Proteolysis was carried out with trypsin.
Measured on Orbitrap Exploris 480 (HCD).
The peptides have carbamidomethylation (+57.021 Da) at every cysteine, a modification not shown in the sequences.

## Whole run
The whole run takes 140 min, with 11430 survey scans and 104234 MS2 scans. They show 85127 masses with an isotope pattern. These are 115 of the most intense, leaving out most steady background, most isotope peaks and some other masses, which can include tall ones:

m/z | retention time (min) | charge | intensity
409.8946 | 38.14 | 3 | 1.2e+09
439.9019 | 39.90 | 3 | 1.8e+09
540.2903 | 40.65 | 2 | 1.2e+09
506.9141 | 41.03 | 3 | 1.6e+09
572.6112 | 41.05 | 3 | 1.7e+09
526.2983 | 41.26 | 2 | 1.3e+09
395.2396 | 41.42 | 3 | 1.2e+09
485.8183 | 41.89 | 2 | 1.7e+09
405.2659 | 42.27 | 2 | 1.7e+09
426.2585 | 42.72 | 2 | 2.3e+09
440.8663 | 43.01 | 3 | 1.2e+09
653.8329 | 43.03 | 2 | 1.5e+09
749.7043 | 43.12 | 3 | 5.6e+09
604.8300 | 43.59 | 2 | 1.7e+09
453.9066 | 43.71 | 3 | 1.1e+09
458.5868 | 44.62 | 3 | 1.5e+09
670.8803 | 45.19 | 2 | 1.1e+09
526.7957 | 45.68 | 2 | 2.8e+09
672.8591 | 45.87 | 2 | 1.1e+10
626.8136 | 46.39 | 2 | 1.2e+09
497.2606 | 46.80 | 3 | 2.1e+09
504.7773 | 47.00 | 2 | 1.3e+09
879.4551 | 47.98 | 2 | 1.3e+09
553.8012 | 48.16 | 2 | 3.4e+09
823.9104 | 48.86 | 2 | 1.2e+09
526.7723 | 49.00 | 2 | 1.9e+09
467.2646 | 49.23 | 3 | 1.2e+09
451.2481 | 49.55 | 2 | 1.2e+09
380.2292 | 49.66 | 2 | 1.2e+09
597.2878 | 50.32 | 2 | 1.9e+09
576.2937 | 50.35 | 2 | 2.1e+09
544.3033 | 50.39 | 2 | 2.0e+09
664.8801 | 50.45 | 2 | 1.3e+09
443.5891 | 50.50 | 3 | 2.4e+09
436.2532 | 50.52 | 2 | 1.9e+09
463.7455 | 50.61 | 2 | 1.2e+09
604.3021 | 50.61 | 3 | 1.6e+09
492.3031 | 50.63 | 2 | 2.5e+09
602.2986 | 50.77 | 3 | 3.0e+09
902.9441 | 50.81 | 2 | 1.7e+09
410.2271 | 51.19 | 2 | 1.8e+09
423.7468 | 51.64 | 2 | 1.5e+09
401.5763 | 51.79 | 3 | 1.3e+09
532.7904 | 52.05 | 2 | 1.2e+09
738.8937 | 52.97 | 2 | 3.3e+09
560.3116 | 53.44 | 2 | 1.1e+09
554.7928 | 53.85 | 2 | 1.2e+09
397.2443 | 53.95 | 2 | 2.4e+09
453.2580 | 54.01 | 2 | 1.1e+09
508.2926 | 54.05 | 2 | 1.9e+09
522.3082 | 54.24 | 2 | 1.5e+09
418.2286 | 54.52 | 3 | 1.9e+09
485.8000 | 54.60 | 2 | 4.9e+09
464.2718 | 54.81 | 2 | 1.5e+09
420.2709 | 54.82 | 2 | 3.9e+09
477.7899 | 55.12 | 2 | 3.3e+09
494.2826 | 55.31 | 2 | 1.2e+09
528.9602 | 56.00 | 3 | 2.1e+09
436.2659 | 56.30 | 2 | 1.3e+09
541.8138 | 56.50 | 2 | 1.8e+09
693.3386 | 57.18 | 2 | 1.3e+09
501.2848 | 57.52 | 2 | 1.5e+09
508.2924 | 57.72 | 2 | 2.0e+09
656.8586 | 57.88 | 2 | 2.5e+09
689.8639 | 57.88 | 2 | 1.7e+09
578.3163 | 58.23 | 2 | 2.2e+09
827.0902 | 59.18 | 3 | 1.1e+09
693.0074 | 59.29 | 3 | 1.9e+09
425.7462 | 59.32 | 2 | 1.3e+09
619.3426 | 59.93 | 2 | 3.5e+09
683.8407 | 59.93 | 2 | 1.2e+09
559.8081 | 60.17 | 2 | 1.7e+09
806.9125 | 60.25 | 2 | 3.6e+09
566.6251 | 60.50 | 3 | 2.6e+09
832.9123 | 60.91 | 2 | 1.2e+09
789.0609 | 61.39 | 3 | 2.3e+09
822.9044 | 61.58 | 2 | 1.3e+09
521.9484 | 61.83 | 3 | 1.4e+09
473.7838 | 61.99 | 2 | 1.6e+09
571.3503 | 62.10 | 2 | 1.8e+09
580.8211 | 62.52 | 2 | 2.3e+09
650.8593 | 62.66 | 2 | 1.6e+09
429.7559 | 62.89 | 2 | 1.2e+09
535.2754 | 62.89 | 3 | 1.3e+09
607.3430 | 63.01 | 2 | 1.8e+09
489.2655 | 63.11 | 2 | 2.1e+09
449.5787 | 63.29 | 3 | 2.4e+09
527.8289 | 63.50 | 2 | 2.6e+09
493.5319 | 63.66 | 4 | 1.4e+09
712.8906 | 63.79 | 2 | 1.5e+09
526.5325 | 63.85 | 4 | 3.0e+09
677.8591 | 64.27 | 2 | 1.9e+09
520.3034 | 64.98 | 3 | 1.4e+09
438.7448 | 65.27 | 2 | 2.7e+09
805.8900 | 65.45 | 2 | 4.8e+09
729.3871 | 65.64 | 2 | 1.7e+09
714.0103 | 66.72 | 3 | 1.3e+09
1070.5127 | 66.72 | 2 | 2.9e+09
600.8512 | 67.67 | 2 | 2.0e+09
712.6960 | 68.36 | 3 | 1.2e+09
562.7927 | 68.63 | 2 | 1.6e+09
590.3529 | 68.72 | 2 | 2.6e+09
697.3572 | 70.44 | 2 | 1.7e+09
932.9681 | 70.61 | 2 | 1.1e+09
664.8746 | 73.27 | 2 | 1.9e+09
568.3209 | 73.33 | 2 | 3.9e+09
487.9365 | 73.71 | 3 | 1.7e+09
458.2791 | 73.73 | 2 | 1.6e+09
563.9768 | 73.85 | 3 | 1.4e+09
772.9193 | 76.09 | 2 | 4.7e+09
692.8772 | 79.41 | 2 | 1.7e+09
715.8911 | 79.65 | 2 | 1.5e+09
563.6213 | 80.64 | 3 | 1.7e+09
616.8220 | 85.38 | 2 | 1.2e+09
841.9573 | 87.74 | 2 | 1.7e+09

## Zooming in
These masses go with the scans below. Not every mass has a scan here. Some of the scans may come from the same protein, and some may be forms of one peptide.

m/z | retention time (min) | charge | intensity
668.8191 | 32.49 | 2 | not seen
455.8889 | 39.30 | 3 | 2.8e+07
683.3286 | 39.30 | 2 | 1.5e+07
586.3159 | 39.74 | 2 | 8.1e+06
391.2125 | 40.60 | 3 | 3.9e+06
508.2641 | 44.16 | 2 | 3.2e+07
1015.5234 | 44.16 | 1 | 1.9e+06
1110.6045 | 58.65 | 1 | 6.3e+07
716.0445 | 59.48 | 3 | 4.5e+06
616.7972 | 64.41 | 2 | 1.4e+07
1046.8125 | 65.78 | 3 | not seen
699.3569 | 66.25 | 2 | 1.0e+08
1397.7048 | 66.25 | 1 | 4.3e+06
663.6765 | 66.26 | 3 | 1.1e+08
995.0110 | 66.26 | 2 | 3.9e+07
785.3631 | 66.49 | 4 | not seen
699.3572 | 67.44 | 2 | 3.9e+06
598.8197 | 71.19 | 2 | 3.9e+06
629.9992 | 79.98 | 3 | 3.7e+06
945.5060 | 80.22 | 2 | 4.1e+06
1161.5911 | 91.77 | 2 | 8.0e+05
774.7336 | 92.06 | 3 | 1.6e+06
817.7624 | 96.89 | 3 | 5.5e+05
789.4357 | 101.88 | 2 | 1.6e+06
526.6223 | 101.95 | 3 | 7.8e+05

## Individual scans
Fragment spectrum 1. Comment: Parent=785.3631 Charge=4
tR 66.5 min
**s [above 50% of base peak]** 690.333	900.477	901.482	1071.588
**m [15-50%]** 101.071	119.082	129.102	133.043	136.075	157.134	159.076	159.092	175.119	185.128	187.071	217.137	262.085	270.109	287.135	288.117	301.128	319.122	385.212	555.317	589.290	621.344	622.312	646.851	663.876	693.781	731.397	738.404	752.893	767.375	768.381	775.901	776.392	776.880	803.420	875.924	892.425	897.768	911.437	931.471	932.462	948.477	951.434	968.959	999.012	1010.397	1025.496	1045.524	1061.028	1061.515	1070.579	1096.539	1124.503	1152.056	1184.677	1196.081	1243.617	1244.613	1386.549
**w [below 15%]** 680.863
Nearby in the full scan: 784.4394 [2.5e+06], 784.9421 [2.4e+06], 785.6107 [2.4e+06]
Putative peptide: DATCWNAQAAIDAHNAANPTNQLTYNHR
Est. probability: 99%
Protein: SusD family protein (BILFYP9_03652, A0A6N2WSH8, Bacteroides intestinalis)
Annotation: imm Q (101.07); imm C(cam) (133.04); imm Y (136.08); a2 (159.08); imm W (159.09); y1 (175.12); b2 (187.07); b3-H2O (270.11); b3 (288.12); y4 (589.29); y10++ (622.31); y5 (690.33); y6 (803.42); y15++ (875.92); y24+++ (897.77); y16++ (911.44); y7 (931.47); y17++ (968.96); y18++ (1025.50); y8 (1045.52); y19++ (1061.03); y20++ (1096.54); y21-NH3++ (1152.06); y22++ (1196.08); y10 (1243.62); y23-NH3++ (1244.61)
Looks chimeric with: LEAAIGIPEEELRK (2+, m/z 784.44): b4 (385.21); b6 (555.32); y7 (900.48); y9 (1070.58)

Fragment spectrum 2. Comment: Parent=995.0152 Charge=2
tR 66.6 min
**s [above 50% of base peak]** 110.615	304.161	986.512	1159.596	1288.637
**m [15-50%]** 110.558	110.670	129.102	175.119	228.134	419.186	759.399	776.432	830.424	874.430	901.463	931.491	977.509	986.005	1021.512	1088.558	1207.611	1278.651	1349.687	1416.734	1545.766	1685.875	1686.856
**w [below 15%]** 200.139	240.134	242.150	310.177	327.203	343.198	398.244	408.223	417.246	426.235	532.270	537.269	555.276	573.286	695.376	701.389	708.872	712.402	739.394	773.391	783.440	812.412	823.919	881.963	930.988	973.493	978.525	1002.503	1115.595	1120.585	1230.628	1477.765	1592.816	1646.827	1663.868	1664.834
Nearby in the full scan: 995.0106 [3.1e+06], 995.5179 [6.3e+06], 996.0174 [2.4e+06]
Putative peptide: AGLTTEKEATIDNIIDER
Est. probability: 99%
Protein: SusD family protein (BILFYP9_03652, A0A6N2WSH8, Bacteroides intestinalis)
Annotation: y1 (175.12); b3 (242.15); y2 (304.16); b4 (343.20); y3 (419.19); b5-H2O (426.24); y4 (532.27); b6-H2O (555.28); b6 (573.29); b7 (701.39); y12++ (708.87); y6 (759.40); y13++ (773.39); b8-H2O (812.41); y14++ (823.92); b8 (830.42); y7 (874.43); b9 (901.46); y16++ (930.99); precursor-H2O++ (986.01); b10 (1002.50); y9 (1088.56); b11 (1115.60); y10 (1159.60); b12 (1230.63); y11 (1288.64); y12 (1416.73); y13 (1545.77); y14 (1646.83); b16 (1685.88)
Looks chimeric with: QVVADKAASVNMPYVIER (2+, m/z 995.53): b2 (228.13); b3 (327.20); y3 (417.25); b7 (712.40); y6 (776.43); b8 (783.44); y8 (1021.51); y9 (1120.59); y10 (1207.61); y11 (1278.65); y12 (1349.69); y14 (1592.82)

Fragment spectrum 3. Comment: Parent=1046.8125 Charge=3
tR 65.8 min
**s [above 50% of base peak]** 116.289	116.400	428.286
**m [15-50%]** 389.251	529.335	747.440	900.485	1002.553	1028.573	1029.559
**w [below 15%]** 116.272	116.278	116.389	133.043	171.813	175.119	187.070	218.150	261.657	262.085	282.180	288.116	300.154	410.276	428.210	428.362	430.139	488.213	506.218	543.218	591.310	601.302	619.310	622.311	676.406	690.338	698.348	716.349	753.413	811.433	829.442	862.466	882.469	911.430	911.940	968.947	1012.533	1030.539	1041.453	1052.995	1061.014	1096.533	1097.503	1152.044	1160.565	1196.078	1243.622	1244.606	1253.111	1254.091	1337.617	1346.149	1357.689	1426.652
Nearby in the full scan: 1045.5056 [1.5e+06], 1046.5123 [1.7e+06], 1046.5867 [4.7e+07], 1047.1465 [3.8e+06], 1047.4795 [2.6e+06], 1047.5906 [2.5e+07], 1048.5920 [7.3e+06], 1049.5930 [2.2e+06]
The same neutral mass as scan 1, in a different charge state. Shared peaks include that scan's y5, y10, y10++, y16++, y17++, y19++, y20++ and y22++.
Putative peptide: DATCWNAQAAIDAHNAANPTNQLTYNHR
Est. probability: 90%
Protein: SusD family protein (BILFYP9_03652, A0A6N2WSH8, Bacteroides intestinalis)
Annotation: imm C(cam) (133.04); y1 (175.12); b2 (187.07); b3 (288.12); b4-H2O (430.14); y10++ (622.31); y5 (690.34); y16++ (911.43); y16++ M+1 (911.94); y17++ (968.95); y19++ (1061.01); y20++ (1096.53); y21-NH3++ (1152.04); y21++ (1160.57); y22++ (1196.08); y10 (1243.62); y23-NH3++ (1244.61); y23++ (1253.11); y24-NH3++ (1337.62); y24++ (1346.15)

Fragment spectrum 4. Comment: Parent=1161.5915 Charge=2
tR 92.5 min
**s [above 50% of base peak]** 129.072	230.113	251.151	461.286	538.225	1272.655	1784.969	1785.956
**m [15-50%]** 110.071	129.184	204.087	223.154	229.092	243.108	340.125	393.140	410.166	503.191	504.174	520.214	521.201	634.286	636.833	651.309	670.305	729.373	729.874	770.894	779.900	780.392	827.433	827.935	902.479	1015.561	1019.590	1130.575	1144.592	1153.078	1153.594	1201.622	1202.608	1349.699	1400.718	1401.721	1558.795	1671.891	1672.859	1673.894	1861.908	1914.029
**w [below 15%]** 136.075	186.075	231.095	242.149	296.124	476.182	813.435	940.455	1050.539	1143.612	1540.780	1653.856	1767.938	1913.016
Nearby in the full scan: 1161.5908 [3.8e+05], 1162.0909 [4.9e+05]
Putative peptide: HLPIPQSEIDAAQGTLIQNNY
Est. probability: 99%
Protein: SusD family protein (BILFYP9_03652, A0A6N2WSH8, Bacteroides intestinalis)
Annotation: imm H (110.07); imm Y (136.08); a2 (223.15); internal-NN (229.09); internal-IQ (242.15); internal-QN (243.11); b2 (251.15); y2 (296.12); y3-NH3 (393.14); y3 (410.17); b4 (461.29); y4-H2O (520.21); y4-NH3 (521.20); y4 (538.23); y5-NH3 (634.29); b12++ (636.83); y5 (651.31); internal-PQSEID (670.31); b14++ (729.37); b14++ M+1 (729.87); b15-H2O++ (770.89); b15++ (779.90); b16-H2O++ (827.43); b16-NH3++ (827.94); b8 (902.48); b9 (1015.56); y9 (1050.54); b10 (1130.58); precursor-NH3++ (1153.08); b11 (1201.62); b12 (1272.66); b13 (1400.72); b13 M+1 (1401.72); b15-H2O (1540.78); b15 (1558.80); b16-H2O (1653.86); b16 (1671.89); b17-NH3 (1767.94); b17 (1784.97); y17 (1861.91); b18 (1913.02); b18 M+1 (1914.03)

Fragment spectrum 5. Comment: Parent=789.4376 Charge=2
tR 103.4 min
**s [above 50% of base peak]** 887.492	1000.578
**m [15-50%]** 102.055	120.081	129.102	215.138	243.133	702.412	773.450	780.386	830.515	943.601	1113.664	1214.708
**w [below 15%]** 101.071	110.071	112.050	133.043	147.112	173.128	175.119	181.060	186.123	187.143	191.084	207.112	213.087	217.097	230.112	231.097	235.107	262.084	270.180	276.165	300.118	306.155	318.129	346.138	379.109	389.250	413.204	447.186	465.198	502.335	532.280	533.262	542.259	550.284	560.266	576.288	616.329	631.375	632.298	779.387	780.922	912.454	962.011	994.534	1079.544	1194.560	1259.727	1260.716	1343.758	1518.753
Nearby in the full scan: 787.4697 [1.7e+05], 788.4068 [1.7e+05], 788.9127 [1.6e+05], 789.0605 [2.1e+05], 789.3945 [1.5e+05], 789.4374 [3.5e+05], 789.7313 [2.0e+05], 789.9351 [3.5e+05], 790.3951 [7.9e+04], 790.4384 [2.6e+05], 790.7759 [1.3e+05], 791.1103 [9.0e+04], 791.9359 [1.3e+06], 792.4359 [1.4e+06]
Putative peptide: FSETLLNAAELITR
Est. probability: 90%
Protein: SusD family protein (BILFYP9_03652, A0A6N2WSH8, Bacteroides intestinalis)
Annotation: imm E (102.06); imm F (120.08); y1 (175.12); internal-TL-CO (187.14); a2 (207.11); internal-ET-H2O (213.09); internal-TL (215.14); b2-H2O (217.10); internal-ET (231.10); b2 (235.11); internal-EL (243.13); y2 (276.17); internal-SET-H2O (300.12); internal-SET (318.13); b3-H2O (346.14); y3 (389.25); b4-H2O (447.19); b4 (465.20); y4 (502.34); b5-H2O (560.27); y5 (631.38); y6 (702.41); y7 (773.45); precursor-NH3++ (780.92); y8 (887.49); y9 (1000.58); y10 (1113.66); y11 (1214.71); y12 (1343.76)

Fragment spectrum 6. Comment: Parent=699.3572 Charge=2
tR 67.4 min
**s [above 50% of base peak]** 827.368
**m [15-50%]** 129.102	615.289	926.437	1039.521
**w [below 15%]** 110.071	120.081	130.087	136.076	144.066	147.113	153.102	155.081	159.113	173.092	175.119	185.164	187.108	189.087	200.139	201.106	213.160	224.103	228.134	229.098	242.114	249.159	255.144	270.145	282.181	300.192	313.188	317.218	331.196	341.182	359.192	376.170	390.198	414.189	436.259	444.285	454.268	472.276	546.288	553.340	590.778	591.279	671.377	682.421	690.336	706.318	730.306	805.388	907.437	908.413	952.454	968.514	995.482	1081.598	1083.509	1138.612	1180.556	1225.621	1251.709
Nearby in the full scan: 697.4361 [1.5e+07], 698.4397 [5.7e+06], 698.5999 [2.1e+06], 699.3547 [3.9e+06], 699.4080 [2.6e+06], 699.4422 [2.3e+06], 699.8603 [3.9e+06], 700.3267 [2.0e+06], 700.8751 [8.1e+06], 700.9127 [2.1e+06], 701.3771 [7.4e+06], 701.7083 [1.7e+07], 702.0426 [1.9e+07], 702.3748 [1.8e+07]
Putative peptide: ATSVLVPDGYGYR
Est. probability: 99%
Protein: SusD family protein (BILFYP9_03652, A0A6N2WSH8, Bacteroides intestinalis)
Annotation: imm Y (136.08); b2-H2O (155.08); internal-SV-CO (159.11); b2 (173.09); y1 (175.12); internal-VL-CO (185.16); internal-SV (187.11); internal-TS (189.09); internal-VL (213.16); b3-H2O (242.11); internal-SVL-H2O (282.18); internal-SVL (300.19); a4 (331.20); b4-H2O (341.18); b4 (359.19); y7++ (414.19); a5 (444.29); b5-H2O (454.27); b5 (472.28); b6-H2O (553.34); y5 (615.29); y7 (827.37); y8 (926.44); y9 (1039.52); y11 (1225.62)
Looks chimeric with: AIRDLAAQELGLK (2+, m/z 699.41): y1 (147.11); y3 (317.22); b9 (968.51); b10 (1081.60); b12 (1251.71)

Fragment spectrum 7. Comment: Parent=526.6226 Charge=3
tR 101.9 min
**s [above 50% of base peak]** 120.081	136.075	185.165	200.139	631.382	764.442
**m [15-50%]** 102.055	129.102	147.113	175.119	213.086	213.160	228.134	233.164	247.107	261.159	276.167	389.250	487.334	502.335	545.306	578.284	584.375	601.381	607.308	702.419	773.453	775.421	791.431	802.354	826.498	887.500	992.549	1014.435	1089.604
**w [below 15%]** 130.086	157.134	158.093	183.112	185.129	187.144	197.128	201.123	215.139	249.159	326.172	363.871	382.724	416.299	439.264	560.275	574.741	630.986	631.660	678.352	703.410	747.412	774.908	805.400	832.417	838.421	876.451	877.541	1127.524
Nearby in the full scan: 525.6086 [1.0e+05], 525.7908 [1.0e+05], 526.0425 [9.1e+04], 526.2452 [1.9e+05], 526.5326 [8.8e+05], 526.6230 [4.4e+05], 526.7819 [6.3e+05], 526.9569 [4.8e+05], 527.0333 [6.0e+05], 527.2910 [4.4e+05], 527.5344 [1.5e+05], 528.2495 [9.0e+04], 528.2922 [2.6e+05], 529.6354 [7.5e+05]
The same neutral mass as scan 5, in a different charge state, but 2 min earlier. Shared peaks include that scan's y1, y2, y3, y4, y5, y6, y7 and y8.
Putative peptide: FSETLLNAAELITR
Est. probability: 99%
Protein: SusD family protein (BILFYP9_03652, A0A6N2WSH8, Bacteroides intestinalis)
Annotation: imm E (102.06); imm F (120.08); y1-NH3 (158.09); y1 (175.12); y2 (276.17); y3 (389.25); y4 (502.34); b5-H2O (560.28); b5 (578.28); y5 (631.38); y6 (702.42); y7 (773.45); b7 (805.40); b8 (876.45); y8 (887.50)
Looks chimeric with: VINLDKDSEPDIYNAIKR (4+, m/z 526.53): b2 (213.16); y3 (416.30); y4 (487.33); y5 (601.38); y6 (764.44); y8 (992.55); y9 (1089.60)

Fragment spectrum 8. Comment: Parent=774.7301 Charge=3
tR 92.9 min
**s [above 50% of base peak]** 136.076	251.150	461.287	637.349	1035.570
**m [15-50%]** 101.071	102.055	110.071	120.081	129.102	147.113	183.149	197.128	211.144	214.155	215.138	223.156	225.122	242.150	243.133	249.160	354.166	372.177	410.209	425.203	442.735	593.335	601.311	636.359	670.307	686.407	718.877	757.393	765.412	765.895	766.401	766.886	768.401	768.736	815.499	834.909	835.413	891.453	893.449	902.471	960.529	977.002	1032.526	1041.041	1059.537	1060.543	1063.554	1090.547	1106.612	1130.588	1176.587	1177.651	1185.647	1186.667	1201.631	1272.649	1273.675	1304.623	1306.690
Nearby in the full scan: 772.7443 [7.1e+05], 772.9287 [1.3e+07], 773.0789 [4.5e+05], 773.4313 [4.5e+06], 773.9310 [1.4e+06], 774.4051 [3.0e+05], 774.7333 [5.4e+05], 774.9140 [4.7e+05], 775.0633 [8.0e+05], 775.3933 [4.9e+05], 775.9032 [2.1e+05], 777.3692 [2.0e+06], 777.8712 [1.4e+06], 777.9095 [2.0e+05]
Same neutral mass as scan 4, in a different charge state and at about the same time. Recurring here: that scan's b2, b4, b8, b10, b11 and b12.
Putative peptide: HLPIPQSEIDAAQGTLIQNNY
Est. probability: 90%
Protein: SusD family protein (BILFYP9_03652, A0A6N2WSH8, Bacteroides intestinalis)
Annotation: imm Q (101.07); imm E (102.06); imm H (110.07); imm Y (136.08); a2 (223.16); b2 (251.15); b8-H2O++ (442.74); b4 (461.29); b11++ (601.31); internal-PQSEID (670.31); b6 (686.41); precursor-H2O+++ (768.74); b8 (902.47); y9-H2O (1032.53); b10 (1130.59); b11 (1201.63); b12 (1272.65)

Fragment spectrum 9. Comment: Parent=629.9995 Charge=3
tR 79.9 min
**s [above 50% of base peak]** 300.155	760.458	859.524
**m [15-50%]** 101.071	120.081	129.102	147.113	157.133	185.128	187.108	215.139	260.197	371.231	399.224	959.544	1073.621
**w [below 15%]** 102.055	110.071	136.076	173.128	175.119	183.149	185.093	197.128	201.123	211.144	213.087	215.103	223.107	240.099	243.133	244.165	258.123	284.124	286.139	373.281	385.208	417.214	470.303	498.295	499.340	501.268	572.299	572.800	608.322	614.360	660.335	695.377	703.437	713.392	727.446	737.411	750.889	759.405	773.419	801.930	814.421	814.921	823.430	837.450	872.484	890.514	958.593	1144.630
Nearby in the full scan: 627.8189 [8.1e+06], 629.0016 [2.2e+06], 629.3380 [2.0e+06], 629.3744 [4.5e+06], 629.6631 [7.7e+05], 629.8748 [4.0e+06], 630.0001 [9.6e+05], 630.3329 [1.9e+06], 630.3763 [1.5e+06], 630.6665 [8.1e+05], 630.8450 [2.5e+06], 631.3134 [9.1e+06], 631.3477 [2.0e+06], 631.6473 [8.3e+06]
Putative peptide: EIQQELEQYIDPVKR
Est. probability: 99%
Protein: DNA alkylation repair enzyme (BILFYP9_03948, A0A6N2WY73, Bacteroides intestinalis)
Annotation: imm Q (101.07); a1 (102.06); imm Y (136.08); y1 (175.12); a2 (215.14); b2 (243.13); y4 (499.34); y8-NH3++ (501.27); y5 (614.36); y11++ (695.38); y6 (727.45); y12-NH3++ (750.89); y12++ (759.41); y13-H2O++ (814.42); y13-NH3++ (814.92); y13++ (823.43); y7-H2O (872.48); y7 (890.51)
Looks chimeric with: LADVVGSTAALLK (2+, m/z 629.37): y1 (147.11); b2 (185.13); y2 (260.20); b3 (300.16); y3 (373.28); b4 (399.22); b5 (498.30); y7 (703.44); y8 (760.46); y9 (859.52); y10 (958.59); y11 (1073.62)

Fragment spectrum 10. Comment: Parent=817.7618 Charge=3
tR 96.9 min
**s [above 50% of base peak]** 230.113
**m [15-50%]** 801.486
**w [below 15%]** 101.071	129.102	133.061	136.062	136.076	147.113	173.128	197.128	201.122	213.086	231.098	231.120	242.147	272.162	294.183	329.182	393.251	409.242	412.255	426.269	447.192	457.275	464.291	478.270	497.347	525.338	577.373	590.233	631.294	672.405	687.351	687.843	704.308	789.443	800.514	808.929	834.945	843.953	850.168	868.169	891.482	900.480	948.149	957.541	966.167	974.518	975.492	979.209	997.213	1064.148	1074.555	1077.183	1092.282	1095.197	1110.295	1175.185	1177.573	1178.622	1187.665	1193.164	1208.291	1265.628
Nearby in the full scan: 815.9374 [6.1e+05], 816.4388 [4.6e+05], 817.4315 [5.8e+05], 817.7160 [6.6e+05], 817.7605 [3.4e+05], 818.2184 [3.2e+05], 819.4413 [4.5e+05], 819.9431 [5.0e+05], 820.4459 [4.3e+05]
Putative peptide: KHLPIPQSEIDAAQGTLIQNNY via the M+1 peak
Est. probability: 45%
Protein: SusD family protein (BILFYP9_03652, A0A6N2WSH8, Bacteroides intestinalis), if the peptide is right
Annotation: imm Q (101.07); imm Y (136.08); b16-H2O++ (834.95); b16++ (843.95); b17-H2O++ (891.48); b17++ (900.48)

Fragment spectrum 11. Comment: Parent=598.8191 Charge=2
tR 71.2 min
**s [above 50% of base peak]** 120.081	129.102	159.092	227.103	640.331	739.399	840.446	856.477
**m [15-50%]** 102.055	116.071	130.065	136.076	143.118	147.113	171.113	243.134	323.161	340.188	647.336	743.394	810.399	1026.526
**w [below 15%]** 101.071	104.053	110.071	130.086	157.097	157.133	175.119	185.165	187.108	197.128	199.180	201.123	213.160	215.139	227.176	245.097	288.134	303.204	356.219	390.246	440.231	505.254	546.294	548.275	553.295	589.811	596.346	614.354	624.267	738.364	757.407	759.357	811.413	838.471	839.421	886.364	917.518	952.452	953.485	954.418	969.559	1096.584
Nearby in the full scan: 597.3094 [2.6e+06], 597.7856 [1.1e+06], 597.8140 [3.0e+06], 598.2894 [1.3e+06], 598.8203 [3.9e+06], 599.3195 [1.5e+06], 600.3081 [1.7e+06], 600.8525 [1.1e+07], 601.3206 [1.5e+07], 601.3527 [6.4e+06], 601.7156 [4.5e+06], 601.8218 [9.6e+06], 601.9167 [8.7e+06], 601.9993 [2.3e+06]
Putative peptide: GLWTVSYSGVK
Est. probability: 99%
Protein: SusD family protein (BILFYP9_03652, A0A6N2WSH8, Bacteroides intestinalis)
Annotation: y1-H2O (129.10); y1-NH3 (130.09); imm Y (136.08); a2 (143.12); y1 (147.11); imm W (159.09); b2 (171.11); y3 (303.20); b4-H2O (440.23); y9-NH3++ (505.25); y5 (553.30); precursor-H2O++ (589.81); y6 (640.33); y7 (739.40); y8 (840.45); y9 (1026.53)

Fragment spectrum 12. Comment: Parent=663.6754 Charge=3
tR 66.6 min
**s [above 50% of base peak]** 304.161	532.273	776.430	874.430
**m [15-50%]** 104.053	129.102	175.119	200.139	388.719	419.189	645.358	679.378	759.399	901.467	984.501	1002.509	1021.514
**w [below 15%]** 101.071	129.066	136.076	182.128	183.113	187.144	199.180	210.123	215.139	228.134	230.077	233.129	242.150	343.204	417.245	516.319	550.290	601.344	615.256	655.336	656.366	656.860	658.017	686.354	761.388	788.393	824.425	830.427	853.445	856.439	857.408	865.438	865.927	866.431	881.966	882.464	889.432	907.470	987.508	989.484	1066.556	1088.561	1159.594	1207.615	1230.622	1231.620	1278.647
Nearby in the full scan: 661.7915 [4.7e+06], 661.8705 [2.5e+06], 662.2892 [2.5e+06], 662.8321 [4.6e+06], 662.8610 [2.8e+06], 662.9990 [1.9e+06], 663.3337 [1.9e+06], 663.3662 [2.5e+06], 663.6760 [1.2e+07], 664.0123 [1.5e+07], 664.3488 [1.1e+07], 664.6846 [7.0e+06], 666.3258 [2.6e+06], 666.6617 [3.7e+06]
The same neutral mass as scan 2, in a different charge state and at about the same time. Recurring here: that scan's y1, y2, y3, y4, y6, y7, y9 and y10.
Putative peptide: AGLTTEKEATIDNIIDER
Est. probability: 99%
Protein: SusD family protein (BILFYP9_03652, A0A6N2WSH8, Bacteroides intestinalis)
Annotation: a2 (101.07); b2 (129.07); y1 (175.12); internal-LT-CO (187.14); internal-NI-CO (200.14); internal-LT (215.14); internal-NI (228.13); internal-DN (230.08); b3 (242.15); y2 (304.16); y3 (419.19); y4 (532.27); y5 (645.36); y6 (759.40); b8 (830.43); y7-NH3 (857.41); y15-H2O++ (865.44); y15-NH3++ (865.93); y15-NH3++ M+1 (866.43); y7 (874.43); b9 (901.47); b10-H2O (984.50); y8 (987.51); b10 (1002.51); y9 (1088.56); y10 (1159.59); b12 (1230.62); b12 M+1 (1231.62)

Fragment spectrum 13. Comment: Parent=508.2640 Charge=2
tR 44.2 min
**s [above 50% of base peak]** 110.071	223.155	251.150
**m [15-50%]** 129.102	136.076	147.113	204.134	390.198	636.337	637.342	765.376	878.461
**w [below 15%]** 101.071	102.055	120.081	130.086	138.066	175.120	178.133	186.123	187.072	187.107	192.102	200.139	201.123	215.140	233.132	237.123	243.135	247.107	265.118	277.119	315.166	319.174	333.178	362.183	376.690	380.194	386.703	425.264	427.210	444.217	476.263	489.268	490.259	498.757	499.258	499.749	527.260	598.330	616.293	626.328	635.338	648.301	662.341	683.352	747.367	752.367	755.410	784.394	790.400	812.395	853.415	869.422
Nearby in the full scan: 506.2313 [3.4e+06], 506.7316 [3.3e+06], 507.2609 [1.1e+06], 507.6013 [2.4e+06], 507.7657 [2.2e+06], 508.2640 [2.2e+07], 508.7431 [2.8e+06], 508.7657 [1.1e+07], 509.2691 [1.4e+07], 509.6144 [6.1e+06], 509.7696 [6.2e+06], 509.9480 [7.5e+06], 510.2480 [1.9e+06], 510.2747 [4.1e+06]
Putative peptide: HLEFVGEGK
Est. probability: 99%
Protein: SusD family protein (BILFYP9_03652, A0A6N2WSH8, Bacteroides intestinalis)
Annotation: imm E (102.06); imm H (110.07); imm F (120.08); y1-H2O (129.10); y1-NH3 (130.09); y1 (147.11); y2-H2O (186.12); internal-GE (187.07); y2-NH3 (187.11); y2 (204.13); internal-LE-CO (215.14); a2 (223.16); internal-LE (243.14); b2 (251.15); internal-EF (277.12); y3-H2O (315.17); y3 (333.18); b3-H2O (362.18); b3 (380.19); y4 (390.20); y5 (489.27); precursor-H2O++ (499.26); precursor-NH3++ (499.75); b4 (527.26); b5 (626.33); y6 (636.34); b6 (683.35); y7-H2O (747.37); y7 (765.38); a7 (784.39); b7 (812.40); b8 (869.42); y8 (878.46)

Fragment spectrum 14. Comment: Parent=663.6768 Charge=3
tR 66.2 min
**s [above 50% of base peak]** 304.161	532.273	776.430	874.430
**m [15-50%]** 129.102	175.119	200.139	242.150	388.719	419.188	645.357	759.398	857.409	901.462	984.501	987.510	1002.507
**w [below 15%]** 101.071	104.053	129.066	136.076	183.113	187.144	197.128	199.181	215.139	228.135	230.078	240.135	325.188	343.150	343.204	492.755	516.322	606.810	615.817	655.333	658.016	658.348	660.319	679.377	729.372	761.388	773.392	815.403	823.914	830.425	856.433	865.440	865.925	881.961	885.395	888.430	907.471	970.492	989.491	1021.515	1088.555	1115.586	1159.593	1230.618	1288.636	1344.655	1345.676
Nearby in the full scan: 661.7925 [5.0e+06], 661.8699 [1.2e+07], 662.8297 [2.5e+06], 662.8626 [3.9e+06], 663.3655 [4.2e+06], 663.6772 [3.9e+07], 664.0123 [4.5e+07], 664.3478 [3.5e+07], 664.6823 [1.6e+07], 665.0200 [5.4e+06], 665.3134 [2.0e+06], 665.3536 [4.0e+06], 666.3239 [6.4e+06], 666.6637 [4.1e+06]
The same precursor as scan 12 and at about the same time. Recurring here: scan 12's y3, y4, y5, y6, y7, y8, y9 and y10.
Putative peptide: AGLTTEKEATIDNIIDER
Est. probability: 99%
Protein: SusD family protein (BILFYP9_03652, A0A6N2WSH8, Bacteroides intestinalis)
Annotation: a2 (101.07); b2 (129.07); y1 (175.12); internal-LT-CO (187.14); internal-LT-H2O (197.13); internal-NI-CO (200.14); internal-LT (215.14); internal-NI (228.14); internal-DN (230.08); b3 (242.15); y2 (304.16); b4-H2O (325.19); y3 (419.19); b10-H2O++ (492.76); y4 (532.27); b12-H2O++ (606.81); b12++ (615.82); y5 (645.36); b14++ (729.37); y6 (759.40); y13++ (773.39); y14-NH3++ (815.40); y14++ (823.91); b8 (830.43); y15-H2O++ (865.44); y15-NH3++ (865.93); y7 (874.43); b9 (901.46); y8-NH3 (970.49); b10-H2O (984.50); y8 (987.51); b10 (1002.51); y9 (1088.56); b11 (1115.59); y10 (1159.59); b12 (1230.62); y11 (1288.64); b13 (1344.66)

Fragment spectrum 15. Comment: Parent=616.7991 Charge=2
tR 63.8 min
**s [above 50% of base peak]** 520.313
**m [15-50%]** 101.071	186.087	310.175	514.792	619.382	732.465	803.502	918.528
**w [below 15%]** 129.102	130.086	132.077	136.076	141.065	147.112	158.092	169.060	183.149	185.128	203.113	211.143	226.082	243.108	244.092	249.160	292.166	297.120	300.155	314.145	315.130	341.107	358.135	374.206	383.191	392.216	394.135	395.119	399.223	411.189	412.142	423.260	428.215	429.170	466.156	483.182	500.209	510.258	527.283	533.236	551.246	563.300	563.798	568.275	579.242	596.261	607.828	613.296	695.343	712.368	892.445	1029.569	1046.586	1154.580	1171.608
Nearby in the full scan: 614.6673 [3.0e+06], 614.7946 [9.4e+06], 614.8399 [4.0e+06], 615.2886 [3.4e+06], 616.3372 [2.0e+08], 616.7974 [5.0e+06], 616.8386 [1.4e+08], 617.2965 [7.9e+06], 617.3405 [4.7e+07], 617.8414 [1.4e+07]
Putative peptide: not identified
A peptide near this m/z would explain some peaks: ANQDALVPIYK (2+, m/z 616.34): y1 (147.11); b2 (186.09); y2 (310.18); b3 (314.15); y3 (423.26); b4 (429.17); b5 (500.21); y4 (520.31); b6 (613.30); y5 (619.38); y6 (732.47); y7 (803.50); y8 (918.53); y9 (1046.59)

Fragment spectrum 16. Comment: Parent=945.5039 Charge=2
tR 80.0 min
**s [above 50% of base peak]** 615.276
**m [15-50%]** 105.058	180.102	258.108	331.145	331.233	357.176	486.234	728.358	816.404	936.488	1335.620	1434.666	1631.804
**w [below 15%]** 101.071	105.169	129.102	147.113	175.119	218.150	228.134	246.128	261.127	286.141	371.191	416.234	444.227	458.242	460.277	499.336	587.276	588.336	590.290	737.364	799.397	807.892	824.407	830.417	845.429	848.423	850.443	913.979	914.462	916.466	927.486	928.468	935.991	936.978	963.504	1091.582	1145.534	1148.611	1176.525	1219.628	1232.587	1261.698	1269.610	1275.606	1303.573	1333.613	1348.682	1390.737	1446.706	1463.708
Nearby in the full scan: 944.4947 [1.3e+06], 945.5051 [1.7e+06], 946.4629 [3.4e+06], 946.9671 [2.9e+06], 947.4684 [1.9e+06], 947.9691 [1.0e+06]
Putative peptide: no confident match

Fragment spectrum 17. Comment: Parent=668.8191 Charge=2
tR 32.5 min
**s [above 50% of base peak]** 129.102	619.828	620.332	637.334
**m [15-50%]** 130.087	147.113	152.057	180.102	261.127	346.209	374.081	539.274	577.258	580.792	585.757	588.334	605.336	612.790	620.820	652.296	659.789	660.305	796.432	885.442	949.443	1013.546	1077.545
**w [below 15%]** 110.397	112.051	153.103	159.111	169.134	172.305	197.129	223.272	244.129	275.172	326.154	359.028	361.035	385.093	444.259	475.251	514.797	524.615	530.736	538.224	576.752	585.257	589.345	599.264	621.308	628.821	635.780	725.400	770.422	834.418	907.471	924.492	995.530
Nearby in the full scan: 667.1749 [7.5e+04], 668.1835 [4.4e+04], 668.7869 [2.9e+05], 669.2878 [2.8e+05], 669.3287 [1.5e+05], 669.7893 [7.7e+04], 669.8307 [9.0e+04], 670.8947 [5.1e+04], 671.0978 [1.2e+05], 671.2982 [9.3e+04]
Putative peptide: not identified

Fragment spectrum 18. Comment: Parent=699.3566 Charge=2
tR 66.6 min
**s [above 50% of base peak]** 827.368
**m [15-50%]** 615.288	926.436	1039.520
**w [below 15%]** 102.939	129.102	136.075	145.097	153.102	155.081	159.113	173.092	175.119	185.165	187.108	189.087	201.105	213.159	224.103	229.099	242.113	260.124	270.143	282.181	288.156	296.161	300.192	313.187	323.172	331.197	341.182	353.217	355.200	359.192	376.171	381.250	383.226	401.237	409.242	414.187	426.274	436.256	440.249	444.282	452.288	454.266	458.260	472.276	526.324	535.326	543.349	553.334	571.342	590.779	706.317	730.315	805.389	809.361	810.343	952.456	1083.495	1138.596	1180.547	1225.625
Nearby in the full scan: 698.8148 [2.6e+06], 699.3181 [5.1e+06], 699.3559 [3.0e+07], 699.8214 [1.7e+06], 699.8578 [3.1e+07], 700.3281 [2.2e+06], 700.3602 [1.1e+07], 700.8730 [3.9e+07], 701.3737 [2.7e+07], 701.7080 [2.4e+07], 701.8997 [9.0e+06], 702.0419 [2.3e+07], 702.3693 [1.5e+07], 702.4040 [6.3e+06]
The same precursor as scan 6. Recurring here: scan 6's b5, y1, y5, y7, y7++, y8, y9 and y11.
Putative peptide: ATSVLVPDGYGYR
Est. probability: 99%
Protein: SusD family protein (BILFYP9_03652, A0A6N2WSH8, Bacteroides intestinalis)
Annotation: imm Y (136.08); a2 (145.10); b2-H2O (155.08); internal-SV-CO (159.11); b2 (173.09); y1 (175.12); internal-VL-CO (185.17); internal-SV (187.11); internal-TS (189.09); internal-VL (213.16); b3-H2O (242.11); b3 (260.12); internal-TSV-H2O (270.14); internal-SVL-H2O (282.18); internal-TSV (288.16); internal-SVL (300.19); a4 (331.20); b4-H2O (341.18); b4 (359.19); internal-TSVL (401.24); y7++ (414.19); a5 (444.28); b5-H2O (454.27); b5 (472.28); a6 (543.35); b6-H2O (553.33); b6 (571.34); y5 (615.29); y6 (730.32); y7-H2O (809.36); y7-NH3 (810.34); y7 (827.37); y8 (926.44); y9 (1039.52); y10 (1138.60); y11 (1225.63)

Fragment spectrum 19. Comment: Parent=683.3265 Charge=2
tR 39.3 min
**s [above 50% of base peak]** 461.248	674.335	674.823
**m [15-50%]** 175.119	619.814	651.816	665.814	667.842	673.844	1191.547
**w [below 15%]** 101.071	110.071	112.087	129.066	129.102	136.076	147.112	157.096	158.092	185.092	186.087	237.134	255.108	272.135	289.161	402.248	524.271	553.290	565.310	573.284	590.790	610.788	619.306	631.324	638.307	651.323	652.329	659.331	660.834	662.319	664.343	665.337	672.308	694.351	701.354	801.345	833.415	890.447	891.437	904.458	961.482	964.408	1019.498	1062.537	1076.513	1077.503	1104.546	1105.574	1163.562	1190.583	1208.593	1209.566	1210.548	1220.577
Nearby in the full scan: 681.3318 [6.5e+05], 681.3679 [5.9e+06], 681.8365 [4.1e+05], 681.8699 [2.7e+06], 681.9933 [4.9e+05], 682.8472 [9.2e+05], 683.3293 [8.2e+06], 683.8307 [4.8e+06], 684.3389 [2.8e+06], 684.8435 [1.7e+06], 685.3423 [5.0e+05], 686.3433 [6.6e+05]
Putative peptide: GAGSGDAREYLNR
Est. probability: 99%
Protein: SusD family protein (BILFYP9_03652, A0A6N2WSH8, Bacteroides intestinalis)
Annotation: a2 (101.07); imm R-NH3 (112.09); b2 (129.07); imm Y (136.08); a3 (158.09); y1 (175.12); b3 (186.09); b4-H2O (255.11); y2-NH3 (272.14); y2 (289.16); y3 (402.25); y7++ (461.25); y4 (565.31); y10++ (590.79); y11-NH3++ (610.79); y11++ (619.31); b8 (672.31); precursor-H2O++ (674.34); precursor-NH3++ (674.82); y5 (694.35); b9 (801.35); y6-NH3 (833.42); y7-NH3 (904.46); b10 (964.41); y8-NH3 (1019.50); y9-NH3 (1076.51); b11 (1077.50); y10-NH3 (1163.56); b12 (1191.55); y11-NH3 (1220.58)

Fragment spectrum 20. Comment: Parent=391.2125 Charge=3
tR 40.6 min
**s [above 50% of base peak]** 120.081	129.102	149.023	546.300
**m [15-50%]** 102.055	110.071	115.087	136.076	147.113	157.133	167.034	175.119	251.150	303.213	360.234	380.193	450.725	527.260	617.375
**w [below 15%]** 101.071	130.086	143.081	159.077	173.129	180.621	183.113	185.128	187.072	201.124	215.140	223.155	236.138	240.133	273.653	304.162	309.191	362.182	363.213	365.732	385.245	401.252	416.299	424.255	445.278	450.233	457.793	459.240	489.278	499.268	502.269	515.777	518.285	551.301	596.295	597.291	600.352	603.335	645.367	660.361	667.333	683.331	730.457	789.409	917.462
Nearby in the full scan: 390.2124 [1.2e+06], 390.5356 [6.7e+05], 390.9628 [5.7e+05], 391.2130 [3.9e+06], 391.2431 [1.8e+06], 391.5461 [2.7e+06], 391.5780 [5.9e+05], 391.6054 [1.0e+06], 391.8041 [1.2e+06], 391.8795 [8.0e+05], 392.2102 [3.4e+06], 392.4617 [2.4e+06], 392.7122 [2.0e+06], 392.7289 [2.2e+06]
Relative to scan 13, this peptide measures about 156.10 Da heavier. Recurring here: scan 13's b2, b3 and b4. Shifted by that mass: scan 13's y1 to 303.21 (y2 here), y2 to 360.23 (y3 here), y3 to 489.28 (y4 here), y4 to 546.30 (y5 here), y5 to 645.37 (y6 here).
Putative peptide: HLEFVGEGKR
Est. probability: 99%
Protein: SusD family protein (BILFYP9_03652, A0A6N2WSH8, Bacteroides intestinalis)
Annotation: imm E (102.06); imm H (110.07); imm F (120.08); y1 (175.12); y3++ (180.62); a2 (223.16); y4-H2O++ (236.14); b2 (251.15); y5++ (273.65); y2 (303.21); y3 (360.23); b3-H2O (362.18); b3 (380.19); y4 (489.28); a4 (499.27); b4 (527.26); y5 (546.30); y6 (645.37)

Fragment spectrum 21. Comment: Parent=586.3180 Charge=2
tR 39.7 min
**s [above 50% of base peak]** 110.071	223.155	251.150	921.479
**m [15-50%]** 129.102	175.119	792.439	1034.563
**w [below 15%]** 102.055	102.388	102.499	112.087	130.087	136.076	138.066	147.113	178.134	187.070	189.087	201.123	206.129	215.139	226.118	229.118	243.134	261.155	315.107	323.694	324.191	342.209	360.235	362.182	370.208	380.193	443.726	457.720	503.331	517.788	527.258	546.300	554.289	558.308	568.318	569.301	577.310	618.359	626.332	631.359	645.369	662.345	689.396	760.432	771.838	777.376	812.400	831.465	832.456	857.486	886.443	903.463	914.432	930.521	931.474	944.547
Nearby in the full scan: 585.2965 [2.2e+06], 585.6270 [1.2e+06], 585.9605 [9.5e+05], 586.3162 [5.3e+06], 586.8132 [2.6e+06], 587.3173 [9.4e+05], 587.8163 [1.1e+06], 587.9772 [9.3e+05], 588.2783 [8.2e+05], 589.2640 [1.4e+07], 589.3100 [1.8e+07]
Same neutral mass as scan 20, at another charge. Recurring here: that scan's b2, b3, b4, y1, y3, y5 and y6.
Putative peptide: HLEFVGEGKR
Est. probability: 90%
Protein: SusD family protein (BILFYP9_03652, A0A6N2WSH8, Bacteroides intestinalis)
Annotation: imm E (102.06); imm H (110.07); imm R-NH3 (112.09); y1 (175.12); internal-GE (187.07); internal-LE-CO (215.14); a2 (223.16); internal-LE (243.13); b2 (251.15); y3 (360.24); b3-H2O (362.18); b3 (380.19); y9++ (517.79); b4 (527.26); y5 (546.30); precursor-H2O++ (577.31); b5 (626.33); y6 (645.37); y7 (792.44); b7 (812.40); y8-H2O (903.46); y8 (921.48); y9 (1034.56)

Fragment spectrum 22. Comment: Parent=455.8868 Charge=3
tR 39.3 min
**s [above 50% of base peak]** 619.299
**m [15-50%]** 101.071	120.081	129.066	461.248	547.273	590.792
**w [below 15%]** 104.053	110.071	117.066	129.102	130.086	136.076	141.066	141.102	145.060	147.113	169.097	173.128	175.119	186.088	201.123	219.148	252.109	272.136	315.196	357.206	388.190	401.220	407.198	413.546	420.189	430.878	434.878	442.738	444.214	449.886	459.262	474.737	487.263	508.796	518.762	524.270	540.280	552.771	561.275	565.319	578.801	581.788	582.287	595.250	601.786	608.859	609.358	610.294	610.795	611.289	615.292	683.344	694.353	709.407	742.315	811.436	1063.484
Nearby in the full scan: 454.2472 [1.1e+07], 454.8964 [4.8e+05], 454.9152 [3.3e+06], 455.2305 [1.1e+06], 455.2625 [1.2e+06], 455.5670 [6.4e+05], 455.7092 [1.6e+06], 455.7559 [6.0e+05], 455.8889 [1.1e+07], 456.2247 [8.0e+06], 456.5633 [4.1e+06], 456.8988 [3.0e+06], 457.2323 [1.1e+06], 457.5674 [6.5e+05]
Same neutral mass as scan 19, in a different charge state and at about the same time. The peaks in common include that scan's b2, b3, y1, y5, y7++, y10++ and y11++.
Putative peptide: GAGSGDAREYLNR
Est. probability: 99%
Protein: SusD family protein (BILFYP9_03652, A0A6N2WSH8, Bacteroides intestinalis)
Annotation: a2 (101.07); internal-GS-CO (117.07); b2 (129.07); imm Y (136.08); internal-GS (145.06); y1 (175.12); b3 (186.09); y2-NH3 (272.14); precursor-H2O+++ (449.89); y7++ (461.25); y8++ (518.76); y9++ (547.27); y10-H2O++ (581.79); y10-H2O++ M+1 (582.29); y10++ (590.79); y11-H2O++ (610.29); y11-H2O++ M+1 (610.80); y11++ (619.30); y5 (694.35)

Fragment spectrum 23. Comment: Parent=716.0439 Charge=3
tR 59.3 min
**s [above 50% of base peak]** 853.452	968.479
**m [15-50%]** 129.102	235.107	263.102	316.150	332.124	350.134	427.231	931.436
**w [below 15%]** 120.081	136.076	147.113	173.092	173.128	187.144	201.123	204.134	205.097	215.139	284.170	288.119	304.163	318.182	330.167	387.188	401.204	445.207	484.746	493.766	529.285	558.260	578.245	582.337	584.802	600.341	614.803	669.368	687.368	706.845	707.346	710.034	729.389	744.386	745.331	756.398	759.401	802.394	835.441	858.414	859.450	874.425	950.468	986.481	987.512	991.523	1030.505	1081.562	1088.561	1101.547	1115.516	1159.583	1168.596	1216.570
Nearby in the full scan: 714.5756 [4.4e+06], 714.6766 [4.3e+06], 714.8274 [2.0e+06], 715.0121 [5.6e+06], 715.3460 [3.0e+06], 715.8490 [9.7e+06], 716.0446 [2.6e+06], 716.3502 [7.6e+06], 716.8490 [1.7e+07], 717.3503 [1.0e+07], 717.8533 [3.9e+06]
Putative peptide: RAGLTTEKEATIDNIIDER via the M+1 peak
Est. probability: 90%
Protein: SusD family protein (BILFYP9_03652, A0A6N2WSH8, Bacteroides intestinalis)
Annotation: y2 (304.16); b9++ (493.77); b10++ (529.29); b6-H2O (582.34); b6 (600.34); precursor-NH3+++ (710.03); b7 (729.39); y6 (759.40); y7 (874.43); y18-NH3++ (986.48); y8 (987.51); y9 (1088.56); y10 (1159.58)

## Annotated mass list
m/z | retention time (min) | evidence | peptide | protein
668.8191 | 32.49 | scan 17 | unlabelled | -
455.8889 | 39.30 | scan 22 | GAGSGDAREYLNR | SusD family protein (A0A6N2WSH8)
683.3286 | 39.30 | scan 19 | GAGSGDAREYLNR | SusD family protein (A0A6N2WSH8)
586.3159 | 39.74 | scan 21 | HLEFVGEGKR | SusD family protein (A0A6N2WSH8)
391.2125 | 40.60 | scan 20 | HLEFVGEGKR | SusD family protein (A0A6N2WSH8)
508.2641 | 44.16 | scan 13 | HLEFVGEGK | SusD family protein (A0A6N2WSH8)
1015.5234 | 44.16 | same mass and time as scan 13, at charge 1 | HLEFVGEGK | SusD family protein (A0A6N2WSH8)
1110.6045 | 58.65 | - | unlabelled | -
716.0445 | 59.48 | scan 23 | RAGLTTEKEATIDNIIDER via the M+1 peak | SusD family protein (A0A6N2WSH8)
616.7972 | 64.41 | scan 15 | unlabelled | -
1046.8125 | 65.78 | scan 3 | DATCWNAQAAIDAHNAANPTNQLTYNHR | SusD family protein (A0A6N2WSH8)
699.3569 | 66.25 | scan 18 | ATSVLVPDGYGYR | SusD family protein (A0A6N2WSH8)
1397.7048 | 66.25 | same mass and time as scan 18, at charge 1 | ATSVLVPDGYGYR | SusD family protein (A0A6N2WSH8)
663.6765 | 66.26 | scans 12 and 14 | AGLTTEKEATIDNIIDER | SusD family protein (A0A6N2WSH8)
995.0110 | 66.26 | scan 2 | AGLTTEKEATIDNIIDER | SusD family protein (A0A6N2WSH8)
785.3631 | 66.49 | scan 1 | DATCWNAQAAIDAHNAANPTNQLTYNHR | SusD family protein (A0A6N2WSH8)
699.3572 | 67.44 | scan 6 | ATSVLVPDGYGYR | SusD family protein (A0A6N2WSH8)
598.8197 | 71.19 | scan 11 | GLWTVSYSGVK | SusD family protein (A0A6N2WSH8)
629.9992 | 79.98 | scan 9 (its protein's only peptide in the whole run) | EIQQELEQYIDPVKR | DNA alkylation repair enzyme (A0A6N2WY73) (rests on one peptide)
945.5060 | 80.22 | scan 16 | unlabelled | -
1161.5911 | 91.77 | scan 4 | HLPIPQSEIDAAQGTLIQNNY | SusD family protein (A0A6N2WSH8)
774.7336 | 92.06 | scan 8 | HLPIPQSEIDAAQGTLIQNNY | SusD family protein (A0A6N2WSH8)
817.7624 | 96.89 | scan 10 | KHLPIPQSEIDAAQGTLIQNNY via the M+1 peak (only a guess) | SusD family protein (A0A6N2WSH8), if the peptide is right
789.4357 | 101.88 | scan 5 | FSETLLNAAELITR | SusD family protein (A0A6N2WSH8)
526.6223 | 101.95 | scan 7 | FSETLLNAAELITR | SusD family protein (A0A6N2WSH8)

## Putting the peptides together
- Scans 1, 2, 3, 4, 5, 6, 7, 8, 11, 12, 13, 14, 18, 19, 20, 21, 22 and 23: 10 peptides of SusD family protein (BILFYP9_03652, A0A6N2WSH8, Bacteroides intestinalis). These scans cover residues 110-120, 341-368, 406-432, 436-464, 474-486 and 496-516 of its 516 residues. Scan 10 may belong here too.